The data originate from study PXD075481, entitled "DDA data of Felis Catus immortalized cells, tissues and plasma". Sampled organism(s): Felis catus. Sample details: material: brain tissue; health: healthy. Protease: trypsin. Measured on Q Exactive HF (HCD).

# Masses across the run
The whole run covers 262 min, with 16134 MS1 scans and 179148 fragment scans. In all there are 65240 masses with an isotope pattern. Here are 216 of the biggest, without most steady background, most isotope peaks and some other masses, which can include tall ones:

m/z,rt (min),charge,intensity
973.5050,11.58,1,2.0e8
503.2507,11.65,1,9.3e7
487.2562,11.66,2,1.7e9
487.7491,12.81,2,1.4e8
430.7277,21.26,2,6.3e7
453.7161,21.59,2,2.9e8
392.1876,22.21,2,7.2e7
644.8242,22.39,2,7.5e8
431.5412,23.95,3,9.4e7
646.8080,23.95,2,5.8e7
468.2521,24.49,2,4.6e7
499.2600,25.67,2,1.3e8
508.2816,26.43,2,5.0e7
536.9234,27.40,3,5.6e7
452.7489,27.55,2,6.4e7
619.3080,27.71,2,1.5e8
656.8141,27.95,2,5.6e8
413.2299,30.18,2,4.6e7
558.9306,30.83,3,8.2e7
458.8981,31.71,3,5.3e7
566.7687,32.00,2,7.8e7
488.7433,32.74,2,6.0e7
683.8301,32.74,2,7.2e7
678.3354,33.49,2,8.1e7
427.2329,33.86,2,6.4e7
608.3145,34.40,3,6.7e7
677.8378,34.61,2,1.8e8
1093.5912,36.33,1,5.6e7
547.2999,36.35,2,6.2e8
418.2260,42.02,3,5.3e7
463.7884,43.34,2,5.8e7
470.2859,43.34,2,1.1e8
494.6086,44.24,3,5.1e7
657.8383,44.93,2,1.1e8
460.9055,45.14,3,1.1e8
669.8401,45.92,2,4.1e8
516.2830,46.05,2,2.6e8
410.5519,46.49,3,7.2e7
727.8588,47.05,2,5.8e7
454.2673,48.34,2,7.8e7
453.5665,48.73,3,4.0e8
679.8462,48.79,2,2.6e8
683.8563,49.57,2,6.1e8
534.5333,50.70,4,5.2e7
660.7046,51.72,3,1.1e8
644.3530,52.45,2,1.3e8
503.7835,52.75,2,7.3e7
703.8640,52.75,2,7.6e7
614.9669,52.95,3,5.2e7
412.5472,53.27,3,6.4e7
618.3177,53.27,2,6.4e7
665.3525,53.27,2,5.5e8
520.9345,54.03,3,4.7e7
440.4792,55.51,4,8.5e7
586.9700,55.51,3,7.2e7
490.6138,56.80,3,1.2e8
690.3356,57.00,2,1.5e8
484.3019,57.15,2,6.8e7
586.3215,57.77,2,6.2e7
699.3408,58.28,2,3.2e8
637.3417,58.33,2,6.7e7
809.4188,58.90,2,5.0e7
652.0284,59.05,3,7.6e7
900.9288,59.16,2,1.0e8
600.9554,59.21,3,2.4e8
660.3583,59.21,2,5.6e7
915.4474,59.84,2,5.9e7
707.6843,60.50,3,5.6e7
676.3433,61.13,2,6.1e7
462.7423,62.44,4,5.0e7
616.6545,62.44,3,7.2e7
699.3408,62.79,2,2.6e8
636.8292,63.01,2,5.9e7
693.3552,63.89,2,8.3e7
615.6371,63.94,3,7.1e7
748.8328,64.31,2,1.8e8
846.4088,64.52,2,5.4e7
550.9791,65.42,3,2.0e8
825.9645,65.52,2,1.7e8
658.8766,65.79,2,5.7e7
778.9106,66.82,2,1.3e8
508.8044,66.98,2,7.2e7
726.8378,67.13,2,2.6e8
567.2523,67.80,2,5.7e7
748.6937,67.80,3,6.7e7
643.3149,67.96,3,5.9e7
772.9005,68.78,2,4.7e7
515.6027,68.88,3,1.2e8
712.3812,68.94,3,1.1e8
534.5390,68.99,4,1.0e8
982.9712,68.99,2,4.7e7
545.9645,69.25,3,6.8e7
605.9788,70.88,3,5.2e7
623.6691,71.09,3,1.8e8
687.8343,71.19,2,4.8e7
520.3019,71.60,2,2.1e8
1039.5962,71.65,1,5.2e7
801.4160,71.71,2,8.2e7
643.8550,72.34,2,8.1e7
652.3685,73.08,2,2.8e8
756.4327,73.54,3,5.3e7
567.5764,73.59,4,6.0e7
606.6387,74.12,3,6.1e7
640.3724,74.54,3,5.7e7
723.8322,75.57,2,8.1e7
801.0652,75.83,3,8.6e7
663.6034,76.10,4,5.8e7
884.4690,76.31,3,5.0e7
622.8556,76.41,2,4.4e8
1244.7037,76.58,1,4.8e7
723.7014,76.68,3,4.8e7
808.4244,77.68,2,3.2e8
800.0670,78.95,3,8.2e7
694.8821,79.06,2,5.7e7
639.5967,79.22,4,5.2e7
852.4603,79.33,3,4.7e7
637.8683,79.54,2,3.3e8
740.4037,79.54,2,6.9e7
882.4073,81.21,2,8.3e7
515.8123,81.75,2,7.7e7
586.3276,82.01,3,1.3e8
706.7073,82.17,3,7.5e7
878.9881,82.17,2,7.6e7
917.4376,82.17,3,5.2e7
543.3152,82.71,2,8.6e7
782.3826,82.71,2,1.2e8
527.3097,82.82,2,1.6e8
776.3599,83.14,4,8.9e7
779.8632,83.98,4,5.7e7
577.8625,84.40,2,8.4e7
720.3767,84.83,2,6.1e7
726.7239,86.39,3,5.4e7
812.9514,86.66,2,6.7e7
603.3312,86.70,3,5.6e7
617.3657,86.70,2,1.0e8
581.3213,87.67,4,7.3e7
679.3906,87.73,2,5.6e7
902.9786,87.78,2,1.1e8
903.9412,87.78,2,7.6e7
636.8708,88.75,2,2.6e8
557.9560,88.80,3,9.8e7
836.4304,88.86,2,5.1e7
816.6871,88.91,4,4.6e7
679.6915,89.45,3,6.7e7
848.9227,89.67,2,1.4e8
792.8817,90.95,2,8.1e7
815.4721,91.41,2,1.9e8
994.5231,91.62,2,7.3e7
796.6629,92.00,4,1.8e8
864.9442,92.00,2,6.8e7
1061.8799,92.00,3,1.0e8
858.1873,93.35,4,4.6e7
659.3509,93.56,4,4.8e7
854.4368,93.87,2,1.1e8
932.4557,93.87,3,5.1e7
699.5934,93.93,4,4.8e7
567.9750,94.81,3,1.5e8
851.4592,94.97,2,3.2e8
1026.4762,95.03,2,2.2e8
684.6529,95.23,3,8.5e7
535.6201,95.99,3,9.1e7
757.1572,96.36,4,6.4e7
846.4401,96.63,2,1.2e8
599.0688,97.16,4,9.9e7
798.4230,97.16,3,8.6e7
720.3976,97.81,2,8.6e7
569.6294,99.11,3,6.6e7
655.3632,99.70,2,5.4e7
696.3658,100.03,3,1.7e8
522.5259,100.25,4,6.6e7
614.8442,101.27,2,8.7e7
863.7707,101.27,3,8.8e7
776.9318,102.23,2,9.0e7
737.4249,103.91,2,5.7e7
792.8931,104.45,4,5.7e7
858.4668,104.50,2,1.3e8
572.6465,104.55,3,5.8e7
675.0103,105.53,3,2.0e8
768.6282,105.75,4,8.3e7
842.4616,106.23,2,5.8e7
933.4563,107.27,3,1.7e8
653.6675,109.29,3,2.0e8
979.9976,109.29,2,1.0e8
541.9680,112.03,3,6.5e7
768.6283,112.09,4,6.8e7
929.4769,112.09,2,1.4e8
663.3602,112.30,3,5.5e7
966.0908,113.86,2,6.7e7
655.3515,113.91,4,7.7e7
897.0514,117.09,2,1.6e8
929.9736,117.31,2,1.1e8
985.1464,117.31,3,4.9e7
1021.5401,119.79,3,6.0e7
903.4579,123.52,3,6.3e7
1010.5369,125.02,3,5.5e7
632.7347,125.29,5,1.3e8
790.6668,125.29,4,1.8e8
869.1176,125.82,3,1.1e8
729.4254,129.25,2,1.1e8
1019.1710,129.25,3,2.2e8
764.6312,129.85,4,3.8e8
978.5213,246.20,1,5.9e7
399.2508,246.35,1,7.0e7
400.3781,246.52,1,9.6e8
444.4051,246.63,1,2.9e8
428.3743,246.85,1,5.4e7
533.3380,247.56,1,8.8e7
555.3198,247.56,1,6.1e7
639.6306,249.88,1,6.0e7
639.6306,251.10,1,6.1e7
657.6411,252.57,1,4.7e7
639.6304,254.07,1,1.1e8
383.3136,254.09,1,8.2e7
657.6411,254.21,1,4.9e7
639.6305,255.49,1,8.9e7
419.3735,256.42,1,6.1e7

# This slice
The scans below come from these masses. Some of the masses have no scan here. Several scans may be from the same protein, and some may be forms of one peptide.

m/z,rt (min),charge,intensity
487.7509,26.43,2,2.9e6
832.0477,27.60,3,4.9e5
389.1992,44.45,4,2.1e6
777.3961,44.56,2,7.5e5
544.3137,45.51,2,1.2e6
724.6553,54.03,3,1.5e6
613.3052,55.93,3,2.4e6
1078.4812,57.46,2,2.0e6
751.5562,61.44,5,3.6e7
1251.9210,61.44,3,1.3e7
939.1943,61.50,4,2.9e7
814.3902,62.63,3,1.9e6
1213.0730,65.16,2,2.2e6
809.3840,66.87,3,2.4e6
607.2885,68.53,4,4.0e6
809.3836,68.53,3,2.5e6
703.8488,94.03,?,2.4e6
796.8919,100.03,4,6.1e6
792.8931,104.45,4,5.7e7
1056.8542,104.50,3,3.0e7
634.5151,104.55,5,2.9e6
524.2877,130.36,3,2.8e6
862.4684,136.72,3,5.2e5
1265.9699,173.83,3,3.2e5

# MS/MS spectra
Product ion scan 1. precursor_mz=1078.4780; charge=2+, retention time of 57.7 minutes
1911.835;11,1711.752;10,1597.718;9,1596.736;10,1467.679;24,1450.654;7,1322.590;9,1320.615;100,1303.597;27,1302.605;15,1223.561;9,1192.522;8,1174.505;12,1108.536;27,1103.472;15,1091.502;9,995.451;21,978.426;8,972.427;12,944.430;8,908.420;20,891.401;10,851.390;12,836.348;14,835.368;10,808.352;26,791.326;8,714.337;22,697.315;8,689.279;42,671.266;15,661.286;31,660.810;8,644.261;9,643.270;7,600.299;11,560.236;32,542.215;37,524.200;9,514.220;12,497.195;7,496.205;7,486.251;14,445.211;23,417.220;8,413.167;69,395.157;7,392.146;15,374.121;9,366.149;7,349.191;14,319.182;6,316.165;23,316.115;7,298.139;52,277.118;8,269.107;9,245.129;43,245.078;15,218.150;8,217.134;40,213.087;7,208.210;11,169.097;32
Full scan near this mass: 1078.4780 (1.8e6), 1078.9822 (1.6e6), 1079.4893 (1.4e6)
Labelled peaks:
1320.615 → y(12)
413.167 → internal PAED
298.139 → internal PAE
245.129 → b(2)
689.279 → b(6)
217.134 → a(2)
169.097 → internal PA
560.236 → b(5)
661.286 → a(6)
1108.536 → y(10)
1303.597 → y(12)-NH3
808.352 → a(7)
1467.679 → y(13)
445.211 → b(4)
316.165 → b(3)
714.337 → y(6)
995.451 → y(9)
908.420 → y(8)
392.146 → internal DEF
245.078 → internal ED
671.266 → b(6)-H2O
1302.605 → y(12)-H2O
486.251 → y(4)
349.191 → y(3)
836.348 → b(7)
851.390 → y(7)
600.299 → y(5)
1911.835 → y(17)
1711.752 → y(15)
1596.736 → y(14)
1091.502 → y(10)-NH3
1223.561 → y(11)
374.121 → internal EDE
269.107 → internal HM
697.315 → y(6)-NH3
277.118 → internal EF
978.426 → y(9)-NH3
660.810 → y(12)^2
218.150 → y(2)
316.115 → internal AED
1450.654 → y(13)-NH3
213.087 → internal PD
497.195 → internal NNHM
Top candidate: FPAEDEFPDLSGHNNHMAK, 99%

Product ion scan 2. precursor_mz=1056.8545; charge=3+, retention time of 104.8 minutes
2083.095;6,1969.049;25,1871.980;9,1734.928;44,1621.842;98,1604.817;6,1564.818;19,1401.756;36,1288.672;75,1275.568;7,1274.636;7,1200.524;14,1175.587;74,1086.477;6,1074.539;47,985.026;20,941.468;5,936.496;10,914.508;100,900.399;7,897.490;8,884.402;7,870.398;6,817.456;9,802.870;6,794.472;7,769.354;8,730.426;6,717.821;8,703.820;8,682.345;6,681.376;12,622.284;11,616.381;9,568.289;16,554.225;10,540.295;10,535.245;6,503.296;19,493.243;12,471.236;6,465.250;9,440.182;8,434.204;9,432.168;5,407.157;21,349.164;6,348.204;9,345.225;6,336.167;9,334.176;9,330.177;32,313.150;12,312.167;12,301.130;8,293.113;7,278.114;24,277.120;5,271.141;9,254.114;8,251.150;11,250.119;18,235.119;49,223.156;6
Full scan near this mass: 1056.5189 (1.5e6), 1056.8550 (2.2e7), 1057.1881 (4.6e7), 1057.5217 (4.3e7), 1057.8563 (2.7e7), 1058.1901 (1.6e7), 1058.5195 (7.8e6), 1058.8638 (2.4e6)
Labelled peaks:
914.508 → y(9)
1621.842 → y(15)
1288.672 → y(12)
1175.587 → y(11)
235.119 → internal PH
1074.539 → y(10)
1734.928 → y(16)
1401.756 → y(13)
330.177 → b(3)
1969.049 → y(18)
278.114 → internal NY
407.157 → internal NYE
985.026 → y(18)^2
1564.818 → y(14)
503.296 → y(5)
250.119 → internal NY-CO
568.289 → internal PHLGY
1200.524 → b(9)
681.376 → internal PHLGYI
493.243 → b(4)
313.150 → b(3)-NH3
312.167 → b(3)-H2O
251.150 → internal HL
622.284 → b(5)
936.496 → y(17)^2
554.225 → internal NYEF
334.176 → internal LGY
817.456 → y(8)
348.204 → internal PHL
616.381 → y(6)
1871.980 → y(17)
465.250 → a(4)
769.354 → b(6)
301.130 → internal WN
897.490 → y(9)-NH3
717.821 → b(11)^2
440.182 → internal YEF
884.402 → b(14)^2
293.113 → internal YE
900.399 → b(7)
802.870 → b(13)^2
1604.817 → y(15)-NH3
730.426 → y(7)
223.156 → internal HL-CO
535.245 → internal WNPH
345.225 → y(3)
471.236 → internal HLGY
2083.095 → y(19)
349.164 → internal NPH
1086.477 → b(8)
432.168 → internal MWN
277.120 → internal EF
Top candidate: SKNYEFMWNPHLGYILTC[Carbamidomethyl]PSNLGTGLR, 99%

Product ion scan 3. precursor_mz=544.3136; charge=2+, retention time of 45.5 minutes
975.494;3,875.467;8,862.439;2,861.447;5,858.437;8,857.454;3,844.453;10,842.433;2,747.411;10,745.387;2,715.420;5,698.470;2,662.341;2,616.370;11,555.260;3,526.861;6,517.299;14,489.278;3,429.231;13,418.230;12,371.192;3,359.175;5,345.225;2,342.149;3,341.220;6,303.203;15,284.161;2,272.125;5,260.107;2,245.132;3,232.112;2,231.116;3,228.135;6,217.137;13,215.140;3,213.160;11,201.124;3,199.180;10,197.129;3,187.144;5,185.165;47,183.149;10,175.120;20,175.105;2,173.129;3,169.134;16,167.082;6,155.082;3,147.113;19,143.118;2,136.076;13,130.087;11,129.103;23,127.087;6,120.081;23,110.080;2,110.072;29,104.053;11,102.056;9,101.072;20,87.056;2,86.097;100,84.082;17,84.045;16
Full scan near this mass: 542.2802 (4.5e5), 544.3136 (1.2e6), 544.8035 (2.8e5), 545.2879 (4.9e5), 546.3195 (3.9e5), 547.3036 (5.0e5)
Labelled peaks:
86.097 → immonium L/I
185.165 → a(2)
129.103 → y(1)-H2O
101.072 → immonium Q
147.113 → y(1)
84.082 → immonium K-NH3
84.045 → immonium Q-NH3
303.203 → y(3)
517.299 → y(5)
429.231 → y(8)-H2O^2
418.230 → y(4)
130.087 → y(1)-NH3
616.370 → y(6)
104.053 → immonium M
213.160 → b(2)
747.411 → y(7)
875.467 → y(8)
858.437 → y(8)-NH3
341.220 → b(3)
228.135 → internal VQ
272.125 → internal VDG
359.175 → internal VQM
371.192 → internal VVDG
857.454 → y(8)-H2O
231.116 → internal MV
260.107 → internal QM
232.112 → internal QM-CO
Top candidate: LVQMVVDGVK, 99%

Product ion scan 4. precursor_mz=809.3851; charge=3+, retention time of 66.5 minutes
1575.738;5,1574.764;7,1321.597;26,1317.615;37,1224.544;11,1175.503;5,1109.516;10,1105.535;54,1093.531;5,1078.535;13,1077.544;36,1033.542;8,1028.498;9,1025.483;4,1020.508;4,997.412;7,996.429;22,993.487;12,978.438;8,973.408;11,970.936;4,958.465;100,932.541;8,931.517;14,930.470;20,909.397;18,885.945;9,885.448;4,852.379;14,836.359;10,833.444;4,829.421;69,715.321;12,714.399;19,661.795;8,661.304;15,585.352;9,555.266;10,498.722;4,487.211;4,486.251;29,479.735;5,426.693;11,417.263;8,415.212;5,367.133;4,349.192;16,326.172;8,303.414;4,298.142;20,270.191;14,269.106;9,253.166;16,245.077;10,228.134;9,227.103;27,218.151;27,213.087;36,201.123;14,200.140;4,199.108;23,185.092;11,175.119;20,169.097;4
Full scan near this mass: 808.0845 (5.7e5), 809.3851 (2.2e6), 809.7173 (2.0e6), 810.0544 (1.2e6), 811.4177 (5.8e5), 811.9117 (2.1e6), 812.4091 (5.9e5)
Compared with scan 1, this peptide measures about 270.19 Da heavier. Recurring here: that scan's y(2), y(3) and y(4).
Labelled peaks:
958.465 → b(8)
829.421 → b(7)
1105.535 → b(9)
1317.615 → b(11)
213.087 → internal PD
1077.544 → a(9)
486.251 → y(4)
218.151 → y(2)
1321.597 → y(12)
996.429 → y(9)
298.142 → internal PAE
930.470 → a(8)
714.399 → b(6)
909.397 → y(8)
349.192 → y(3)
253.166 → b(2)-NH3
661.304 → y(12)^2
201.123 → y(2)-NH3
852.379 → y(7)
270.191 → b(2)
715.321 → y(6)
1224.544 → y(11)
185.092 → internal PD-CO
426.693 → y(7)^2
1109.516 → y(10)
555.266 → y(10)^2
245.077 → internal ED
585.352 → b(5)
269.106 → internal HM
326.172 → internal PDL
417.263 → b(3)
1574.764 → b(14)
415.212 → b(7)^2
479.735 → b(8)^2
498.722 → y(9)^2
970.936 → b(17)^2
169.097 → internal PA
200.140 → y(2)-H2O
Top candidate: LRFPAEDEFPDLSGHNN[Deamidated]HMAK, 70% / LRFPAEDEFPDLSGHN[Deamidated]NHMAK, 30%
The peaks do not settle the modification site.

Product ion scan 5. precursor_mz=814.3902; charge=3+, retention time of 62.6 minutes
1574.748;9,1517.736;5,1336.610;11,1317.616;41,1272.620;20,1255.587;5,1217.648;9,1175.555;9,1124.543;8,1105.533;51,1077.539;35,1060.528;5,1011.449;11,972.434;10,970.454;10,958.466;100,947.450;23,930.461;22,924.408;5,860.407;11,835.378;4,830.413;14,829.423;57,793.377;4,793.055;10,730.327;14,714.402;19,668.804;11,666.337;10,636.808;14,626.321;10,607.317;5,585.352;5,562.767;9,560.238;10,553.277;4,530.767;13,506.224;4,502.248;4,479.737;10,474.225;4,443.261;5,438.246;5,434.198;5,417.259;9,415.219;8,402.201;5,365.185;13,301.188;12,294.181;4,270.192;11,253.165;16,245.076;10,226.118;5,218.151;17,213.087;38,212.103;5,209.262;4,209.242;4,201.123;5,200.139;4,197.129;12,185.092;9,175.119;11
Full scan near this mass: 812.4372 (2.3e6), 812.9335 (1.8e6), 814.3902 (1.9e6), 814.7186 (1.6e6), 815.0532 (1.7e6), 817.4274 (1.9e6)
Labelled peaks:
958.466 → b(8)
829.423 → b(7)
1105.533 → b(9)
1317.616 → b(11)
213.087 → internal PD
1077.539 → a(9)
947.450 → y(9)-CH4SO
1272.620 → y(12)-CH4SO
714.402 → b(6)
218.151 → y(2)
253.165 → b(2)-NH3
636.808 → y(12)-CH4SO^2
730.327 → y(6)
365.185 → y(3)
530.767 → y(10)-CH4SO^2
301.188 → y(3)-CH4SO
668.804 → y(12)^2
270.192 → b(2)
1336.610 → y(12)
1011.449 → y(9)
970.454 → b(17)^2
245.076 → internal ED
793.055 → p-CH4SO^3
666.337 → y(6)-CH4SO
479.737 → b(8)^2
1175.555 → y(11)-CH4SO
185.092 → internal PD-CO
417.259 → b(3)
562.767 → y(10)^2
1574.748 → b(14)
1124.543 → y(10)
415.219 → b(7)^2
434.198 → y(7)^2
438.246 → y(4)-CH4SO
1517.736 → b(13)
1060.528 → y(10)-CH4SO
585.352 → b(5)
402.201 → y(7)-CH4SO^2
201.123 → y(2)-NH3
924.408 → y(8)
553.277 → b(9)^2
502.248 → y(4)
474.225 → y(9)-CH4SO^2
506.224 → y(9)^2
200.139 → y(2)-H2O
Top candidate: LRFPAEDEFPDLSGHNNHM[Oxidation]AK, 99%

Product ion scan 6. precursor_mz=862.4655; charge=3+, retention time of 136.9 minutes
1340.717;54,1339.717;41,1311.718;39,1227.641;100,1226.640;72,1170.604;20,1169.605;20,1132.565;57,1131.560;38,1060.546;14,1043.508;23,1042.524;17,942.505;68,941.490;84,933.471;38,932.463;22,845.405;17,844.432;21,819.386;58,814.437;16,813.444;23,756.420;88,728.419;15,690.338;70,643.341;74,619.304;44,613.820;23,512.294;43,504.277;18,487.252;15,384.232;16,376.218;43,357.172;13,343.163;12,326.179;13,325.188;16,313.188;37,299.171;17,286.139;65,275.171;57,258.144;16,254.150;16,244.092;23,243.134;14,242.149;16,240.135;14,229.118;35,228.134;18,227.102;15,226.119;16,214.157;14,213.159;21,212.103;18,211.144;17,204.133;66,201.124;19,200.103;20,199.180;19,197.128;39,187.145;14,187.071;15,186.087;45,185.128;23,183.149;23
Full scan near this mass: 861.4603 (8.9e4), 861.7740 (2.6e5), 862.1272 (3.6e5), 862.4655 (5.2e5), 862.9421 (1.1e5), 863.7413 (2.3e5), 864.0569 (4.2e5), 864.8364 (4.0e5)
Labelled peaks:
1227.641 → y(12)-NH3
756.420 → b(6)
941.490 → b(8)
643.341 → b(5)
1226.640 → b(11)
690.338 → y(7)
204.133 → y(2)
286.139 → internal IDG
819.386 → y(8)
1132.565 → y(11) M+1
275.171 → y(3)
1340.717 → y(13)-NH3
186.087 → internal GQ
619.304 → y(6)
512.294 → b(4)
376.218 → y(4)
1339.717 → b(12)
1311.718 → a(12)
1131.560 → y(11)
933.471 → y(9) M+1
313.188 → internal LAQ
229.118 → internal ID
613.820 → b(11)^2
1043.508 → y(10)-NH3
244.092 → internal DQ
813.444 → b(7)
185.128 → internal LA
932.463 → y(9)
1170.604 → b(10) M+1
200.103 → internal AQ
1169.605 → b(10)
201.124 → internal ID-CO
504.277 → y(5)
228.134 → internal VQ
1042.524 → y(10)-H2O
299.171 → internal IGQ
384.232 → b(3)
258.144 → y(3)-NH3
242.149 → internal QI
728.419 → a(6)
487.252 → y(5)-NH3
187.071 → internal AD
214.157 → internal QI-CO
243.134 → internal LE
1060.546 → y(10)
Top candidate: RVQQMIGQIDGLLAQLEADQTAGK selected as M+2, 99%

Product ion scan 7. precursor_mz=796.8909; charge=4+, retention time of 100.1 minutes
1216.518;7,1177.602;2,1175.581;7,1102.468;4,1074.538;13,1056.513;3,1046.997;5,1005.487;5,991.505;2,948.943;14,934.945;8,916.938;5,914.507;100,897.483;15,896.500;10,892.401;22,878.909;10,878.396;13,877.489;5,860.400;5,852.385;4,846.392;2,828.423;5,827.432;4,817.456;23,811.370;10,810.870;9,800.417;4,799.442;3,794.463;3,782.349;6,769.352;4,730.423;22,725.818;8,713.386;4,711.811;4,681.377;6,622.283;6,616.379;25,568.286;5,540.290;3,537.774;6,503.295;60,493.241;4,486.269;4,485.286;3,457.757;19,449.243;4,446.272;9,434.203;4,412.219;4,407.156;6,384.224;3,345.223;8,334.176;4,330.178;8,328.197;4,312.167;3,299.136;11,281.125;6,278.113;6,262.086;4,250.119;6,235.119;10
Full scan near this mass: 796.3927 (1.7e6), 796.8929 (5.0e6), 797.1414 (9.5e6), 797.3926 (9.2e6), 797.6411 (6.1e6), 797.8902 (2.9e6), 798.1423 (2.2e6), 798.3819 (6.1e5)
Relative to scan 2, the neutral mass is about 15.99 Da heavier. Recurring here: that scan's y(3), y(5), y(6), y(7), y(8), y(9), y(10) and y(11). Moved by the same mass, divided by the ion's charge: scan 2's b(8) to 1102.468, b(9) to 1216.518, b(11)^2 to 725.818, b(13)^2 to 810.870, b(14)^2 to 892.401.
Labelled peaks:
914.507 → y(9)
503.295 → y(5)
616.379 → y(6)
817.456 → y(8)
730.423 → y(7)
892.401 → b(14)^2
457.757 → y(9)^2
897.483 → y(9)-NH3
948.943 → b(15)^2
1074.538 → y(10)
299.136 → internal PSN
811.370 → b(13)^2 M+1
896.500 → y(9)-H2O
235.119 → internal PH
810.870 → b(13)^2
446.272 → y(4)
345.223 → y(3)
725.818 → b(11)^2
330.178 → b(3)
1216.518 → b(9)
1175.581 → y(11)
681.377 → internal PHLGYI
281.125 → internal PSN-H2O
278.113 → internal NY
537.774 → y(10)^2
622.283 → b(5)
407.156 → internal NYE
250.119 → internal NY-CO
568.286 → internal PHLGY
1005.487 → b(16)^2
1046.997 → b(17)-H2O^2
334.176 → internal LGY
769.352 → b(6)
449.243 → y(9)-NH3^2
852.385 → b(7)-CH4SO
493.241 → b(4)
328.197 → y(3)-NH3
262.086 → internal TC[Carbamidomethyl]
486.269 → y(5)-NH3
412.219 → internal PSNL
1102.468 → b(8)
799.442 → y(8)-H2O
312.167 → b(3)-H2O
485.286 → y(5)-H2O
Top candidate: SKNYEFM[Oxidation]WNPHLGYILTC[Carbamidomethyl]PSNLGTGLR, 98%

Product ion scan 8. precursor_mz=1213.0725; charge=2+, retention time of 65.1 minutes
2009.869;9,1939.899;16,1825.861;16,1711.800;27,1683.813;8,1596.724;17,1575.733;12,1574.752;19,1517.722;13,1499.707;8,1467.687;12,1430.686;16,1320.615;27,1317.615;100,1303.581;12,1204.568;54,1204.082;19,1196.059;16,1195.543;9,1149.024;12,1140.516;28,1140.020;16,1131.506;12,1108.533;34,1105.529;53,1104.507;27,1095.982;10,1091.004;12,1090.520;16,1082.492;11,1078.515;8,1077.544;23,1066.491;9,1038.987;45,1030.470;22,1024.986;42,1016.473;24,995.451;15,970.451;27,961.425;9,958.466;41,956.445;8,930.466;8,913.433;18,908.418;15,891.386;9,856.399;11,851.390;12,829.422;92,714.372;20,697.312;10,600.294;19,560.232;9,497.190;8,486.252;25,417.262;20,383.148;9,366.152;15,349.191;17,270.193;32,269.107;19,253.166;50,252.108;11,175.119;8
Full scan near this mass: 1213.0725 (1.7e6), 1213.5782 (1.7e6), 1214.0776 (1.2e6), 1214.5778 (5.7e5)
Relative to scan 5, this peptide measures about 16.02 Da lighter. Shared peaks include scan 5's b(3), b(7), b(8), b(9), b(11), b(13), b(14) and b(17)^2. Shifted by that mass: scan 5's y(9) to 995.451, y(10) to 1108.533, y(12) to 1320.615.
Labelled peaks:
1317.615 → b(11)
829.422 → b(7)
1204.568 → p-NH3^2
1105.529 → b(9)
253.166 → b(2)-NH3
1038.987 → b(18)^2
958.466 → b(8)
1108.533 → y(10)
270.193 → b(2)
1140.516 → b(20)^2 M+1
970.451 → b(17)^2
1320.615 → y(12)
1711.800 → b(15)
1104.507 → b(19)^2
486.252 → y(4)
1077.544 → a(9)
1030.470 → b(18)-NH3^2
417.262 → b(3)
1574.752 → b(14)
269.107 → internal HM
600.294 → y(5)
913.433 → b(16)^2
349.191 → y(3)
1596.724 → y(14)
1939.899 → b(17)
1090.520 → y(10)-H2O
1140.020 → b(20)^2
1430.686 → b(12)
1825.861 → b(16)
908.418 → y(8)
995.451 → y(9)
366.152 → internal HNN
1517.722 → b(13)
1467.687 → y(13)
1131.506 → b(20)-NH3^2
1303.581 → y(12)-NH3
851.390 → y(7)
252.108 → internal HN
697.312 → y(6)-NH3
1095.982 → b(19)-NH3^2
383.148 → internal NHM
891.386 → y(8)-NH3
497.190 → internal NNHM
930.466 → a(8)
1683.813 → a(15)
1499.707 → b(13)-H2O
Top candidate: LRFPAEDEFPDLSGHNNHMAK, 99%

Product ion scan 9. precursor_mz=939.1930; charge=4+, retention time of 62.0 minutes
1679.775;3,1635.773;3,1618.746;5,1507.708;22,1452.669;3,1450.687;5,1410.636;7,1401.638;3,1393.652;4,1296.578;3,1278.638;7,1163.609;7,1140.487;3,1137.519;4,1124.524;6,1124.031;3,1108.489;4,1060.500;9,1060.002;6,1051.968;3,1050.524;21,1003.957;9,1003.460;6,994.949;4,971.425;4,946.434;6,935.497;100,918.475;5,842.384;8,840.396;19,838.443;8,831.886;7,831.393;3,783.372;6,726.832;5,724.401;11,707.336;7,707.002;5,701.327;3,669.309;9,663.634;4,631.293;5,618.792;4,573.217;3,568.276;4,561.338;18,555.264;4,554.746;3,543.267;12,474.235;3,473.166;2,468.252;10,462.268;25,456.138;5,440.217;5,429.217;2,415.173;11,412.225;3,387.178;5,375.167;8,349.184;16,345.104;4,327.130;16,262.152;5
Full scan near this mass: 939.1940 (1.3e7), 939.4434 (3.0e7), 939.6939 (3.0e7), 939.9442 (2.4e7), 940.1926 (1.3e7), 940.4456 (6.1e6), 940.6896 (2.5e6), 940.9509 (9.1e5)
Labelled peaks:
935.497 → y(8)
462.268 → y(4)
1507.708 → y(14)
1050.524 → y(9)
840.396 → b(15)^2
561.338 → y(5)
349.184 → y(3)
327.130 → internal NPD
543.267 → b(5)
724.401 → y(6)
415.173 → b(4)
468.252 → y(8)^2
1003.957 → b(18)^2 M+1
1060.500 → b(19)^2 M+1
838.443 → y(7)
842.384 → b(8)
375.167 → internal PNY
1163.609 → y(10)
831.886 → b(15)-NH3^2
707.336 → b(19)^3 M+1
1278.638 → y(11)
1003.460 → b(18)^2
1060.002 → b(19)^2
946.434 → b(17)^2
783.372 → b(14)^2
1124.524 → b(20)^2 M+1
387.178 → a(4)
440.217 → internal DLNP
918.475 → y(8)-NH3
1450.687 → y(13)
262.152 → y(2)
631.293 → b(17)^3
726.832 → b(13)^2
707.002 → b(19)^3
1618.746 → y(15)-NH3
1393.652 → y(12)
568.276 → internal PDNLQ
345.104 → internal GGDD
618.792 → b(11)^2
971.425 → b(9)
994.949 → b(18)-NH3^2
1108.489 → b(10)
1124.031 → b(20)^2
554.746 → b(10)^2
474.235 → internal PNYV
1679.775 → b(15)
1635.773 → y(15)
831.393 → b(15)-H2O^2
Top candidate: HGGYKPSDEHKTDLNPDNLQGGDDLDPNYVLSSR, 99%

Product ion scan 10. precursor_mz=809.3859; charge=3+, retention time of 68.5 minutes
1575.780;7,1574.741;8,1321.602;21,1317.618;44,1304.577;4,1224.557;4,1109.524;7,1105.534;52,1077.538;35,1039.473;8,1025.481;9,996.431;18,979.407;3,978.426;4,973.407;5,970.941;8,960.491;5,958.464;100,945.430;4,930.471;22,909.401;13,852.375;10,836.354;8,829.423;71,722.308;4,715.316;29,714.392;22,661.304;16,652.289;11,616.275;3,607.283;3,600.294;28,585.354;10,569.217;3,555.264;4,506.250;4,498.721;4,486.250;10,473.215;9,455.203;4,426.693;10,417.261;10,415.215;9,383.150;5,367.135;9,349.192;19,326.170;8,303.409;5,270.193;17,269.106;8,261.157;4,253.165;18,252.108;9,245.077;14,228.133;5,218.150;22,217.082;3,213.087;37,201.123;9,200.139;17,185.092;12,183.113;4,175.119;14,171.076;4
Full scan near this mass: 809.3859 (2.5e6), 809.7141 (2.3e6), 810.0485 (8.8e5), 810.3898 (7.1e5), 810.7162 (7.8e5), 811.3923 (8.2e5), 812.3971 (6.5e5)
Against scan 8, the neutral mass is about 1.01 Da heavier. The peaks in common include that scan's b(7), b(8), b(9), b(11), b(14), y(3), y(4) and y(5). Shifted by that mass, divided by the ion's charge: scan 8's b(17)^2 to 970.941, b(18)^2 to 1039.473, y(7) to 852.375, y(10) to 1109.524, y(12) to 1321.602.
Labelled peaks:
958.464 → b(8)
829.423 → b(7)
1105.534 → b(9)
1317.618 → b(11)
213.087 → internal PD
1077.538 → a(9)
715.316 → y(6)
600.294 → y(5)
930.471 → a(8)
714.392 → b(6)
218.150 → y(2)
1321.602 → y(12)
349.192 → y(3)
253.165 → b(2)-NH3
996.431 → y(9)
200.139 → y(2)-H2O
270.193 → b(2)
661.304 → y(12)^2
245.077 → internal ED
909.401 → y(8)
185.092 → internal PD-CO
652.289 → y(12)-H2O^2
852.375 → y(7)
417.261 → b(3)
426.693 → y(7)^2
486.250 → y(4)
585.354 → b(5)
367.135 → internal HN[Deamidated]N
252.108 → internal NH
201.123 → y(2)-NH3
415.215 → b(7)^2
1039.473 → b(18)^2
326.170 → internal PDL
970.941 → b(17)^2
1574.741 → b(14)
269.106 → internal HM
1109.524 → y(10)
383.150 → internal NHM
555.264 → y(10)^2
455.203 → y(8)^2
498.721 → y(9)^2
1304.577 → y(12)-NH3
978.426 → y(9)-H2O
1224.557 → y(11)
217.082 → internal ED-CO
607.283 → internal PDLSGH
979.407 → y(9)-NH3
Top candidate: LRFPAEDEFPDLSGHN[Deamidated]NHMAK, 90% / LRFPAEDEFPDLSGHNN[Deamidated]HMAK, 10%
The peaks do not settle the modification site.

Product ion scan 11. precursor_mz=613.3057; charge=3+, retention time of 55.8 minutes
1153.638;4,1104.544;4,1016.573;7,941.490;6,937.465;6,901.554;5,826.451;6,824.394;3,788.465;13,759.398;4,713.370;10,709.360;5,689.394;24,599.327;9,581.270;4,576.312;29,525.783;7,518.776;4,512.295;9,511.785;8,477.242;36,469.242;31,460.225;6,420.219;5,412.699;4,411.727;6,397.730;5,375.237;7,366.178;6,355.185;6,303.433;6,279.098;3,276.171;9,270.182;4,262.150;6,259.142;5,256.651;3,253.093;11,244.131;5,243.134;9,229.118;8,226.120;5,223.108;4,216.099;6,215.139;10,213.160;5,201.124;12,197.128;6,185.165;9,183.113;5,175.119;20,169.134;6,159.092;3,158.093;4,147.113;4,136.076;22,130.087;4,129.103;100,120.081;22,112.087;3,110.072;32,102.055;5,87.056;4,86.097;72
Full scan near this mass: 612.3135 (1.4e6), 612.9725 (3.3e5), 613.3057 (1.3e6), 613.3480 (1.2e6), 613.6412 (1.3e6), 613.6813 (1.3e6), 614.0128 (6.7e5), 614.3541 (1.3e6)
Labelled peaks:
86.097 → immonium L/I
110.072 → immonium H
136.076 → immonium Y
120.081 → immonium F
175.119 → y(1)
713.370 → y(6)
512.295 → y(4)
599.327 → y(5)
276.171 → b(2)
375.237 → y(3)
826.451 → y(7)
941.490 → y(8)
262.150 → y(2)
259.142 → b(2)-NH3
102.055 → immonium E
1104.544 → y(9)
158.093 → y(1)-NH3
87.056 → immonium N
112.087 → immonium R-NH3
256.651 → y(4)^2
Top candidate: FKLEESYDLNSHLSR, 99%
Likely interfering peptide: LDKSQIHDIVLVGGSTR, charge 3, m/z 613.35; its peaks: b(2) 229.118, y(4) 420.219, y(5) 477.242, y(6) 576.312, y(7) 689.394, y(8) 788.465, y(9) 901.554, y(10) 1016.573, y(11) 1153.638

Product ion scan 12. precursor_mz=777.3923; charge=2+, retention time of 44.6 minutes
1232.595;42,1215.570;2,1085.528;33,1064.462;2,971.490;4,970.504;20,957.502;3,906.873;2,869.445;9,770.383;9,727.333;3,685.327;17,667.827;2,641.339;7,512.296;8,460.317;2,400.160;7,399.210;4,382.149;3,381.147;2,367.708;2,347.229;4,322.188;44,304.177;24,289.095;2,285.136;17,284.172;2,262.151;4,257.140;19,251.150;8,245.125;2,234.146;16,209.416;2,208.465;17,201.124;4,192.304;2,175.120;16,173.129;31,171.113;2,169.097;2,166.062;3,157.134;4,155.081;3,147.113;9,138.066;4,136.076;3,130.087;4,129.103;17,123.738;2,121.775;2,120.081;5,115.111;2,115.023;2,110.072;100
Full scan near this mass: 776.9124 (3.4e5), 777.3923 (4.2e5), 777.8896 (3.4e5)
Labelled peaks:
110.072 → immonium H
322.188 → b(3)
1232.595 → y(10)
1085.528 → y(9)
173.129 → internal TV-CO
304.177 → b(3)-H2O
970.504 → y(8)
257.140 → internal HF-CO
685.327 → b(6)
285.136 → internal HF
175.120 → y(1)
869.445 → y(7)
770.383 → y(6)
251.150 → internal LH
512.296 → y(4)
641.339 → y(5)
400.160 → internal HFD
120.081 → immonium F
201.124 → internal TV
399.210 → y(3)
157.134 → a(2)
262.151 → y(2)
1215.570 → y(10)-NH3
245.125 → y(2)-NH3
Top candidate: ALHFDTVEEIHSR, 99%

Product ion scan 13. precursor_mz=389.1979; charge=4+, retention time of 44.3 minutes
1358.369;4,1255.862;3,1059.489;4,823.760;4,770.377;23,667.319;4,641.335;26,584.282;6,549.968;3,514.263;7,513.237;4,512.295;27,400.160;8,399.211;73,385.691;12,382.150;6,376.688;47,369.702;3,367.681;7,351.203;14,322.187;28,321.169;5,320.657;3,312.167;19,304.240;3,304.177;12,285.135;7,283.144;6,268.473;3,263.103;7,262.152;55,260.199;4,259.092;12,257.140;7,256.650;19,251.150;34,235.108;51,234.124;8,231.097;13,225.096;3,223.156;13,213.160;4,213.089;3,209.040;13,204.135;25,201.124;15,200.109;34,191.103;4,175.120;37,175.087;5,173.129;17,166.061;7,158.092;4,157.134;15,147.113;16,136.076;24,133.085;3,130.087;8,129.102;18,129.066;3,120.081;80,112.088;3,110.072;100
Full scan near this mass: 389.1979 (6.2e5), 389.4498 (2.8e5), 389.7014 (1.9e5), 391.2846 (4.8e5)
Same neutral mass as scan 12, at another charge and at about the same time. Recurring here: scan 12's b(3), y(1), y(2), y(3), y(4), y(5) and y(6).
Labelled peaks:
110.072 → immonium H
120.081 → immonium F
399.211 → y(3)
262.152 → y(2)
235.108 → internal FD-CO
376.688 → y(6)-H2O^2
175.120 → y(1)
251.150 → internal LH
200.109 → y(3)^2
322.187 → b(3)
512.295 → y(4)
641.335 → y(5)
770.377 → y(6)
312.167 → y(5)-H2O^2
256.650 → y(4)^2
173.129 → internal TV-CO
157.134 → a(2)
201.124 → internal TV
231.097 → internal EE-CO
223.156 → internal LH-CO
259.092 → internal EE
385.691 → y(6)^2
304.177 → b(3)-H2O
400.160 → internal HFD
263.103 → internal FD
285.135 → internal HF
257.140 → internal HF-CO
584.282 → b(5)
321.169 → y(5)^2
191.103 → y(3)-H2O^2
667.319 → b(6)-H2O
158.092 → y(1)-NH3
225.096 → internal HS
112.088 → immonium R-NH3
Top candidate: ALHFDTVEEIHSR, 99%

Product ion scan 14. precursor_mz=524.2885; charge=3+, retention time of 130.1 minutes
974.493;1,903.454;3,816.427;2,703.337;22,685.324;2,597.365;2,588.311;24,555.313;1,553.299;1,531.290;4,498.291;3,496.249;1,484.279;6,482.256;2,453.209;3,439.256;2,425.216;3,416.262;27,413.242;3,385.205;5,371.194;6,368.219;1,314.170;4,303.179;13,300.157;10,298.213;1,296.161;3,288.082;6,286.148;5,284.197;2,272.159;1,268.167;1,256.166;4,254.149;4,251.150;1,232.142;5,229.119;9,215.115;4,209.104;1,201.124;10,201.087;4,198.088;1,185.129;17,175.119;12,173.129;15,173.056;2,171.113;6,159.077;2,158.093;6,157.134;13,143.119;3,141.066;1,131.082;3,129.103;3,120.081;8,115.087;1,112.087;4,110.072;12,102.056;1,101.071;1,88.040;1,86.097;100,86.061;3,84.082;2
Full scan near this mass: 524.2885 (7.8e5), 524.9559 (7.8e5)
Labelled peaks:
86.097 → immonium L/I
416.262 → y(4)
588.311 → y(6)
703.337 → y(7)
185.129 → b(2)
173.129 → internal SL-CO
157.134 → a(2)
303.179 → y(3)
175.119 → y(1)
201.124 → internal SL
300.157 → internal AVE
229.119 → internal VE
171.113 → internal AV
158.093 → y(1)-NH3
371.194 → internal AVEA
484.279 → b(5)
288.082 → internal DGD
232.142 → y(2)
286.148 → y(3)-NH3
314.170 → internal EAL
256.166 → internal ALA
254.149 → internal LAS-H2O
215.115 → y(2)-NH3
201.087 → internal EA
112.087 → immonium R-NH3
531.290 → y(5)
296.161 → internal EAL-H2O
903.454 → y(9)
143.119 → internal AV-CO
413.242 → b(4)
131.082 → internal AS-CO
685.324 → y(7)-H2O
816.427 → y(8)
173.056 → internal DG
159.077 → internal AS
284.197 → b(3)
597.365 → b(6)
272.159 → internal LAS
974.493 → y(10)
102.056 → immonium E
88.040 → immonium D
141.066 → internal AS-H2O
Top candidate: LAVEALASLDGDLAGR, 99%

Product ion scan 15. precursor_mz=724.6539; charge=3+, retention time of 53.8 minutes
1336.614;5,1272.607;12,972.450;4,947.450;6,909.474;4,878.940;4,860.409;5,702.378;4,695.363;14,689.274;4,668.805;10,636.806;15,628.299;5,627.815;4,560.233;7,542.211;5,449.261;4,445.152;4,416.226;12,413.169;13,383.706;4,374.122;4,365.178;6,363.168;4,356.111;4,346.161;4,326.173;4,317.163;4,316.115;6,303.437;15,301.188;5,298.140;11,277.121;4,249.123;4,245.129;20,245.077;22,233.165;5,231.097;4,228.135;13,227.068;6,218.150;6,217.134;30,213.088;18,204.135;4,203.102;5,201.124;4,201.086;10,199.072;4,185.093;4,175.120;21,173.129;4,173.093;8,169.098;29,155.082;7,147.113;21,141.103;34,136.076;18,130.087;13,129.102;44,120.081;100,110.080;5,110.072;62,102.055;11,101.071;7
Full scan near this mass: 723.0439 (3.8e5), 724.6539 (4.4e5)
Against scan 1, this peptide measures about 16.00 Da heavier. The peaks in common include that scan's b(2), b(5), b(6) and y(2). Shifted by that mass, divided by the ion's charge: scan 1's y(12) to 1336.614, y(12)^2 to 668.805.
Labelled peaks:
120.081 → immonium F
110.072 → immonium H
129.102 → y(1)-H2O
217.134 → a(2)
147.113 → y(1)
245.129 → b(2)
636.806 → y(12)-CH4SO^2
130.087 → y(1)-NH3
413.169 → internal PAED
1272.607 → y(12)-CH4SO
102.055 → immonium E
298.140 → internal PAE
668.805 → y(12)^2
560.233 → b(5)
316.115 → internal AED
947.450 → y(9)-CH4SO
218.150 → y(2)
301.188 → y(3)-CH4SO
860.409 → y(8)-CH4SO
542.211 → internal PAEDE
1336.614 → y(12)
374.122 → internal EDE
326.173 → internal PDL
689.274 → b(6)
356.111 → internal EDE-H2O
201.124 → y(2)-NH3
Top candidate: FPAEDEFPDLSGHNNHM[Oxidation]AK, 90%

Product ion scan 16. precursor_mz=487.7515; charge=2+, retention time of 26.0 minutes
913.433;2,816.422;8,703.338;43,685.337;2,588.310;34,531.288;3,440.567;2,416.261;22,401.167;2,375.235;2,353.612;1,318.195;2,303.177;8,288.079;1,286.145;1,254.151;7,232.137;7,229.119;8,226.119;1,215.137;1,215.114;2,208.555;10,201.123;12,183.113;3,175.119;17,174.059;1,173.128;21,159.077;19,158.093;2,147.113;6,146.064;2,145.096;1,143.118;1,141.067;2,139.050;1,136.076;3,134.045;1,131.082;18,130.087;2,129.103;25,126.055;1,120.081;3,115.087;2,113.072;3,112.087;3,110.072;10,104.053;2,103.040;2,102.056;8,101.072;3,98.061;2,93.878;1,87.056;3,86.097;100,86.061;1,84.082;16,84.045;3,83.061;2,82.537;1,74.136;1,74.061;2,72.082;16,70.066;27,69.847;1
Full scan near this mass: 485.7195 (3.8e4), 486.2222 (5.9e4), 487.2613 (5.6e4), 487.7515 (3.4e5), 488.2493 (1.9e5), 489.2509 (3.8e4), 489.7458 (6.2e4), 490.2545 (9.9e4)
Against scan 14, this peptide measures about 596.36 Da lighter. The peaks in common include scan 14's y(1), y(2), y(3), y(4), y(5), y(6), y(7) and y(8).
Labelled peaks:
86.097 → immonium L/I
703.338 → y(7)
588.310 → y(6)
416.261 → y(4)
173.128 → internal SL-CO
159.077 → b(2)
131.082 → a(2)
175.119 → y(1)
201.123 → internal SL
303.177 → y(3)
229.119 → internal LD
816.422 → y(8)
254.151 → b(3)-H2O
232.137 → y(2)
112.087 → immonium R-NH3
183.113 → internal SL-H2O
531.288 → y(5)
158.093 → y(1)-NH3
141.067 → b(2)-H2O
401.167 → internal LDGD
215.114 → y(2)-NH3
286.145 → y(6)-NH3^2
Top candidate: ASLDGDLAGR, 99%

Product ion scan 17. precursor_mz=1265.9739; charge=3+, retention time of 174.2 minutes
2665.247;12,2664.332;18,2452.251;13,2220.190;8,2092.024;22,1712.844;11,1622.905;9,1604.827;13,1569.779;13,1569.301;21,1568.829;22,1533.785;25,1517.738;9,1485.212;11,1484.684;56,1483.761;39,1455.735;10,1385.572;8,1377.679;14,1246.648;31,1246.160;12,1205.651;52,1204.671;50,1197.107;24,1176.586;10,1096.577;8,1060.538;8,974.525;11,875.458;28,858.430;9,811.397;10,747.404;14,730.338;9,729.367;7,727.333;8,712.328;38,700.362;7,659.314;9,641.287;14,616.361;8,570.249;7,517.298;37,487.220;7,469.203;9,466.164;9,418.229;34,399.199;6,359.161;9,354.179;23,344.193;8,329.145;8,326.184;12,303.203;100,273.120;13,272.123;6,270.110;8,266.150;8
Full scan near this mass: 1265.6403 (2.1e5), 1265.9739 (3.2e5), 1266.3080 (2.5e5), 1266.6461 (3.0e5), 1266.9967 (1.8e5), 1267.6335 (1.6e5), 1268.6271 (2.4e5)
Labelled peaks:
303.203 → y(3)
712.328 → b(9)-H2O
517.298 → y(5)
418.229 → y(4)
1246.648 → y(23)^2
875.458 → y(8)
1533.785 → y(29)^2
1197.107 → y(22)^2
354.179 → b(5)-H2O
1569.301 → y(30)^2
641.287 → b(8)-H2O
1377.679 → y(25)^2
747.404 → y(7)
1604.827 → y(31)^2
273.120 → b(4)
974.525 → y(9)
1712.844 → y(33)^2
1455.735 → y(27)^2
811.397 → b(10)-H2O
469.203 → b(6)-H2O
730.338 → b(9)
858.430 → y(8)-NH3
329.145 → internal GGVD
1060.538 → y(19)^2
616.361 → y(6)
487.220 → b(6)
570.249 → b(7)-H2O
272.123 → internal GVD
Top candidate: GTGGVDTAAVGGVFDVSN[Deamidated]ADRLGFSEVELVQMVVDGVK, 35%

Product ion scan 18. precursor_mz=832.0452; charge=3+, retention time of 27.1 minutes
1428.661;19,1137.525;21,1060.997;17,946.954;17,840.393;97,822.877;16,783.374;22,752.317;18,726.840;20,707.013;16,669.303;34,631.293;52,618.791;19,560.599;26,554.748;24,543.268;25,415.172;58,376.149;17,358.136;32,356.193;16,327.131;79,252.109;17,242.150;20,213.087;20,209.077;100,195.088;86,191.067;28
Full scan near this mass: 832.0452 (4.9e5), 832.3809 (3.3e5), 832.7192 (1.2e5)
Compared with scan 9, this peptide measures about 1259.63 Da lighter. The peaks in common include that scan's b(4), b(5), b(10)^2, b(11)^2, b(13)^2, b(14)^2 and b(15)^2. Shifted by that mass: scan 9's y(15) to 376.149 (y(4) here).
Labelled peaks:
840.393 → b(15)^2
195.088 → b(2)
327.131 → internal NPD
415.172 → b(4)
358.136 → y(4)-H2O
191.067 → y(2)
543.268 → b(5)
554.748 → b(10)^2
783.374 → b(14)^2
242.150 → internal LQ
213.087 → internal PD
726.840 → b(13)^2
618.791 → b(11)^2
376.149 → y(4)
252.109 → b(3)
356.193 → internal NLQ
Top candidate: HGGYKPSDEHKTDLNPDNLQGGD, 99%

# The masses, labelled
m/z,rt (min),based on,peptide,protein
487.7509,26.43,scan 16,ASLDGDLAGR,CKB
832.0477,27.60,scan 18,HGGYKPSDEHKTDLNPDNLQGGD,CKB
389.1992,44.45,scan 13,ALHFDTVEEIHSR,SERPINB1
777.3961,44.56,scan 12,ALHFDTVEEIHSR,SERPINB1
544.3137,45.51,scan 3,LVQMVVDGVK,CKB
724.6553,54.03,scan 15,FPAEDEFPDLSGHNNHM[Oxidation]AK,CKB
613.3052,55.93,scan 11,FKLEESYDLNSHLSR,SERPINB1
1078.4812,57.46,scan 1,FPAEDEFPDLSGHNNHMAK,CKB
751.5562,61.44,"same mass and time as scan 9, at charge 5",HGGYKPSDEHKTDLNPDNLQGGDDLDPNYVLSSR,CKB
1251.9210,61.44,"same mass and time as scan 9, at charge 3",HGGYKPSDEHKTDLNPDNLQGGDDLDPNYVLSSR,CKB
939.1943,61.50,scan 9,HGGYKPSDEHKTDLNPDNLQGGDDLDPNYVLSSR,CKB
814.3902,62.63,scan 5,LRFPAEDEFPDLSGHNNHM[Oxidation]AK,CKB
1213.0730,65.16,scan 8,LRFPAEDEFPDLSGHNNHMAK,CKB
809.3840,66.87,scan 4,LRFPAEDEFPDLSGHNN[Deamidated]HMAK (site uncertain),CKB
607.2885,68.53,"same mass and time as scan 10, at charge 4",LRFPAEDEFPDLSGHN[Deamidated]NHMAK (site uncertain),CKB
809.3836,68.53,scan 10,LRFPAEDEFPDLSGHN[Deamidated]NHMAK (site uncertain),CKB
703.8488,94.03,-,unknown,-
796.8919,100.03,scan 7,SKNYEFM[Oxidation]WNPHLGYILTC[Carbamidomethyl]PSNLGTGLR,CKB
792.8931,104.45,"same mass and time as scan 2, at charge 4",SKNYEFMWNPHLGYILTC[Carbamidomethyl]PSNLGTGLR,CKB
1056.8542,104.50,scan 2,SKNYEFMWNPHLGYILTC[Carbamidomethyl]PSNLGTGLR,CKB
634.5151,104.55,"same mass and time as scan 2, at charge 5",SKNYEFMWNPHLGYILTC[Carbamidomethyl]PSNLGTGLR,CKB
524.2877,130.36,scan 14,LAVEALASLDGDLAGR,CKB
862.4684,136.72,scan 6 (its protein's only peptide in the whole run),RVQQMIGQIDGLLAQLEADQTAGK selected as M+2,LETM1 (rests on one peptide)
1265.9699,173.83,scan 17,GTGGVDTAAVGGVFDVSN[Deamidated]ADRLGFSEVELVQMVVDGVK (only a guess),"CKB, if the peptide is right"

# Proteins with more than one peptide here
- Scans 1, 2, 3, 4, 5, 7, 8, 9, 10, 14, 15, 16 and 18: 8 peptides of Creatine kinase B-type (CKB, A0ABI7XBY7). These scans cover residues 95-115, 180-213, 240-255, 349-375 and 432-441 of its 464 residues. Scan 17 may belong here too.
- Scans 11, 12 and 13: 2 peptides of Serpin domain-containing protein (SERPINB1, A0ABI7ZJH1). These scans cover residues 133-145 and 352-366 of its 469 residues.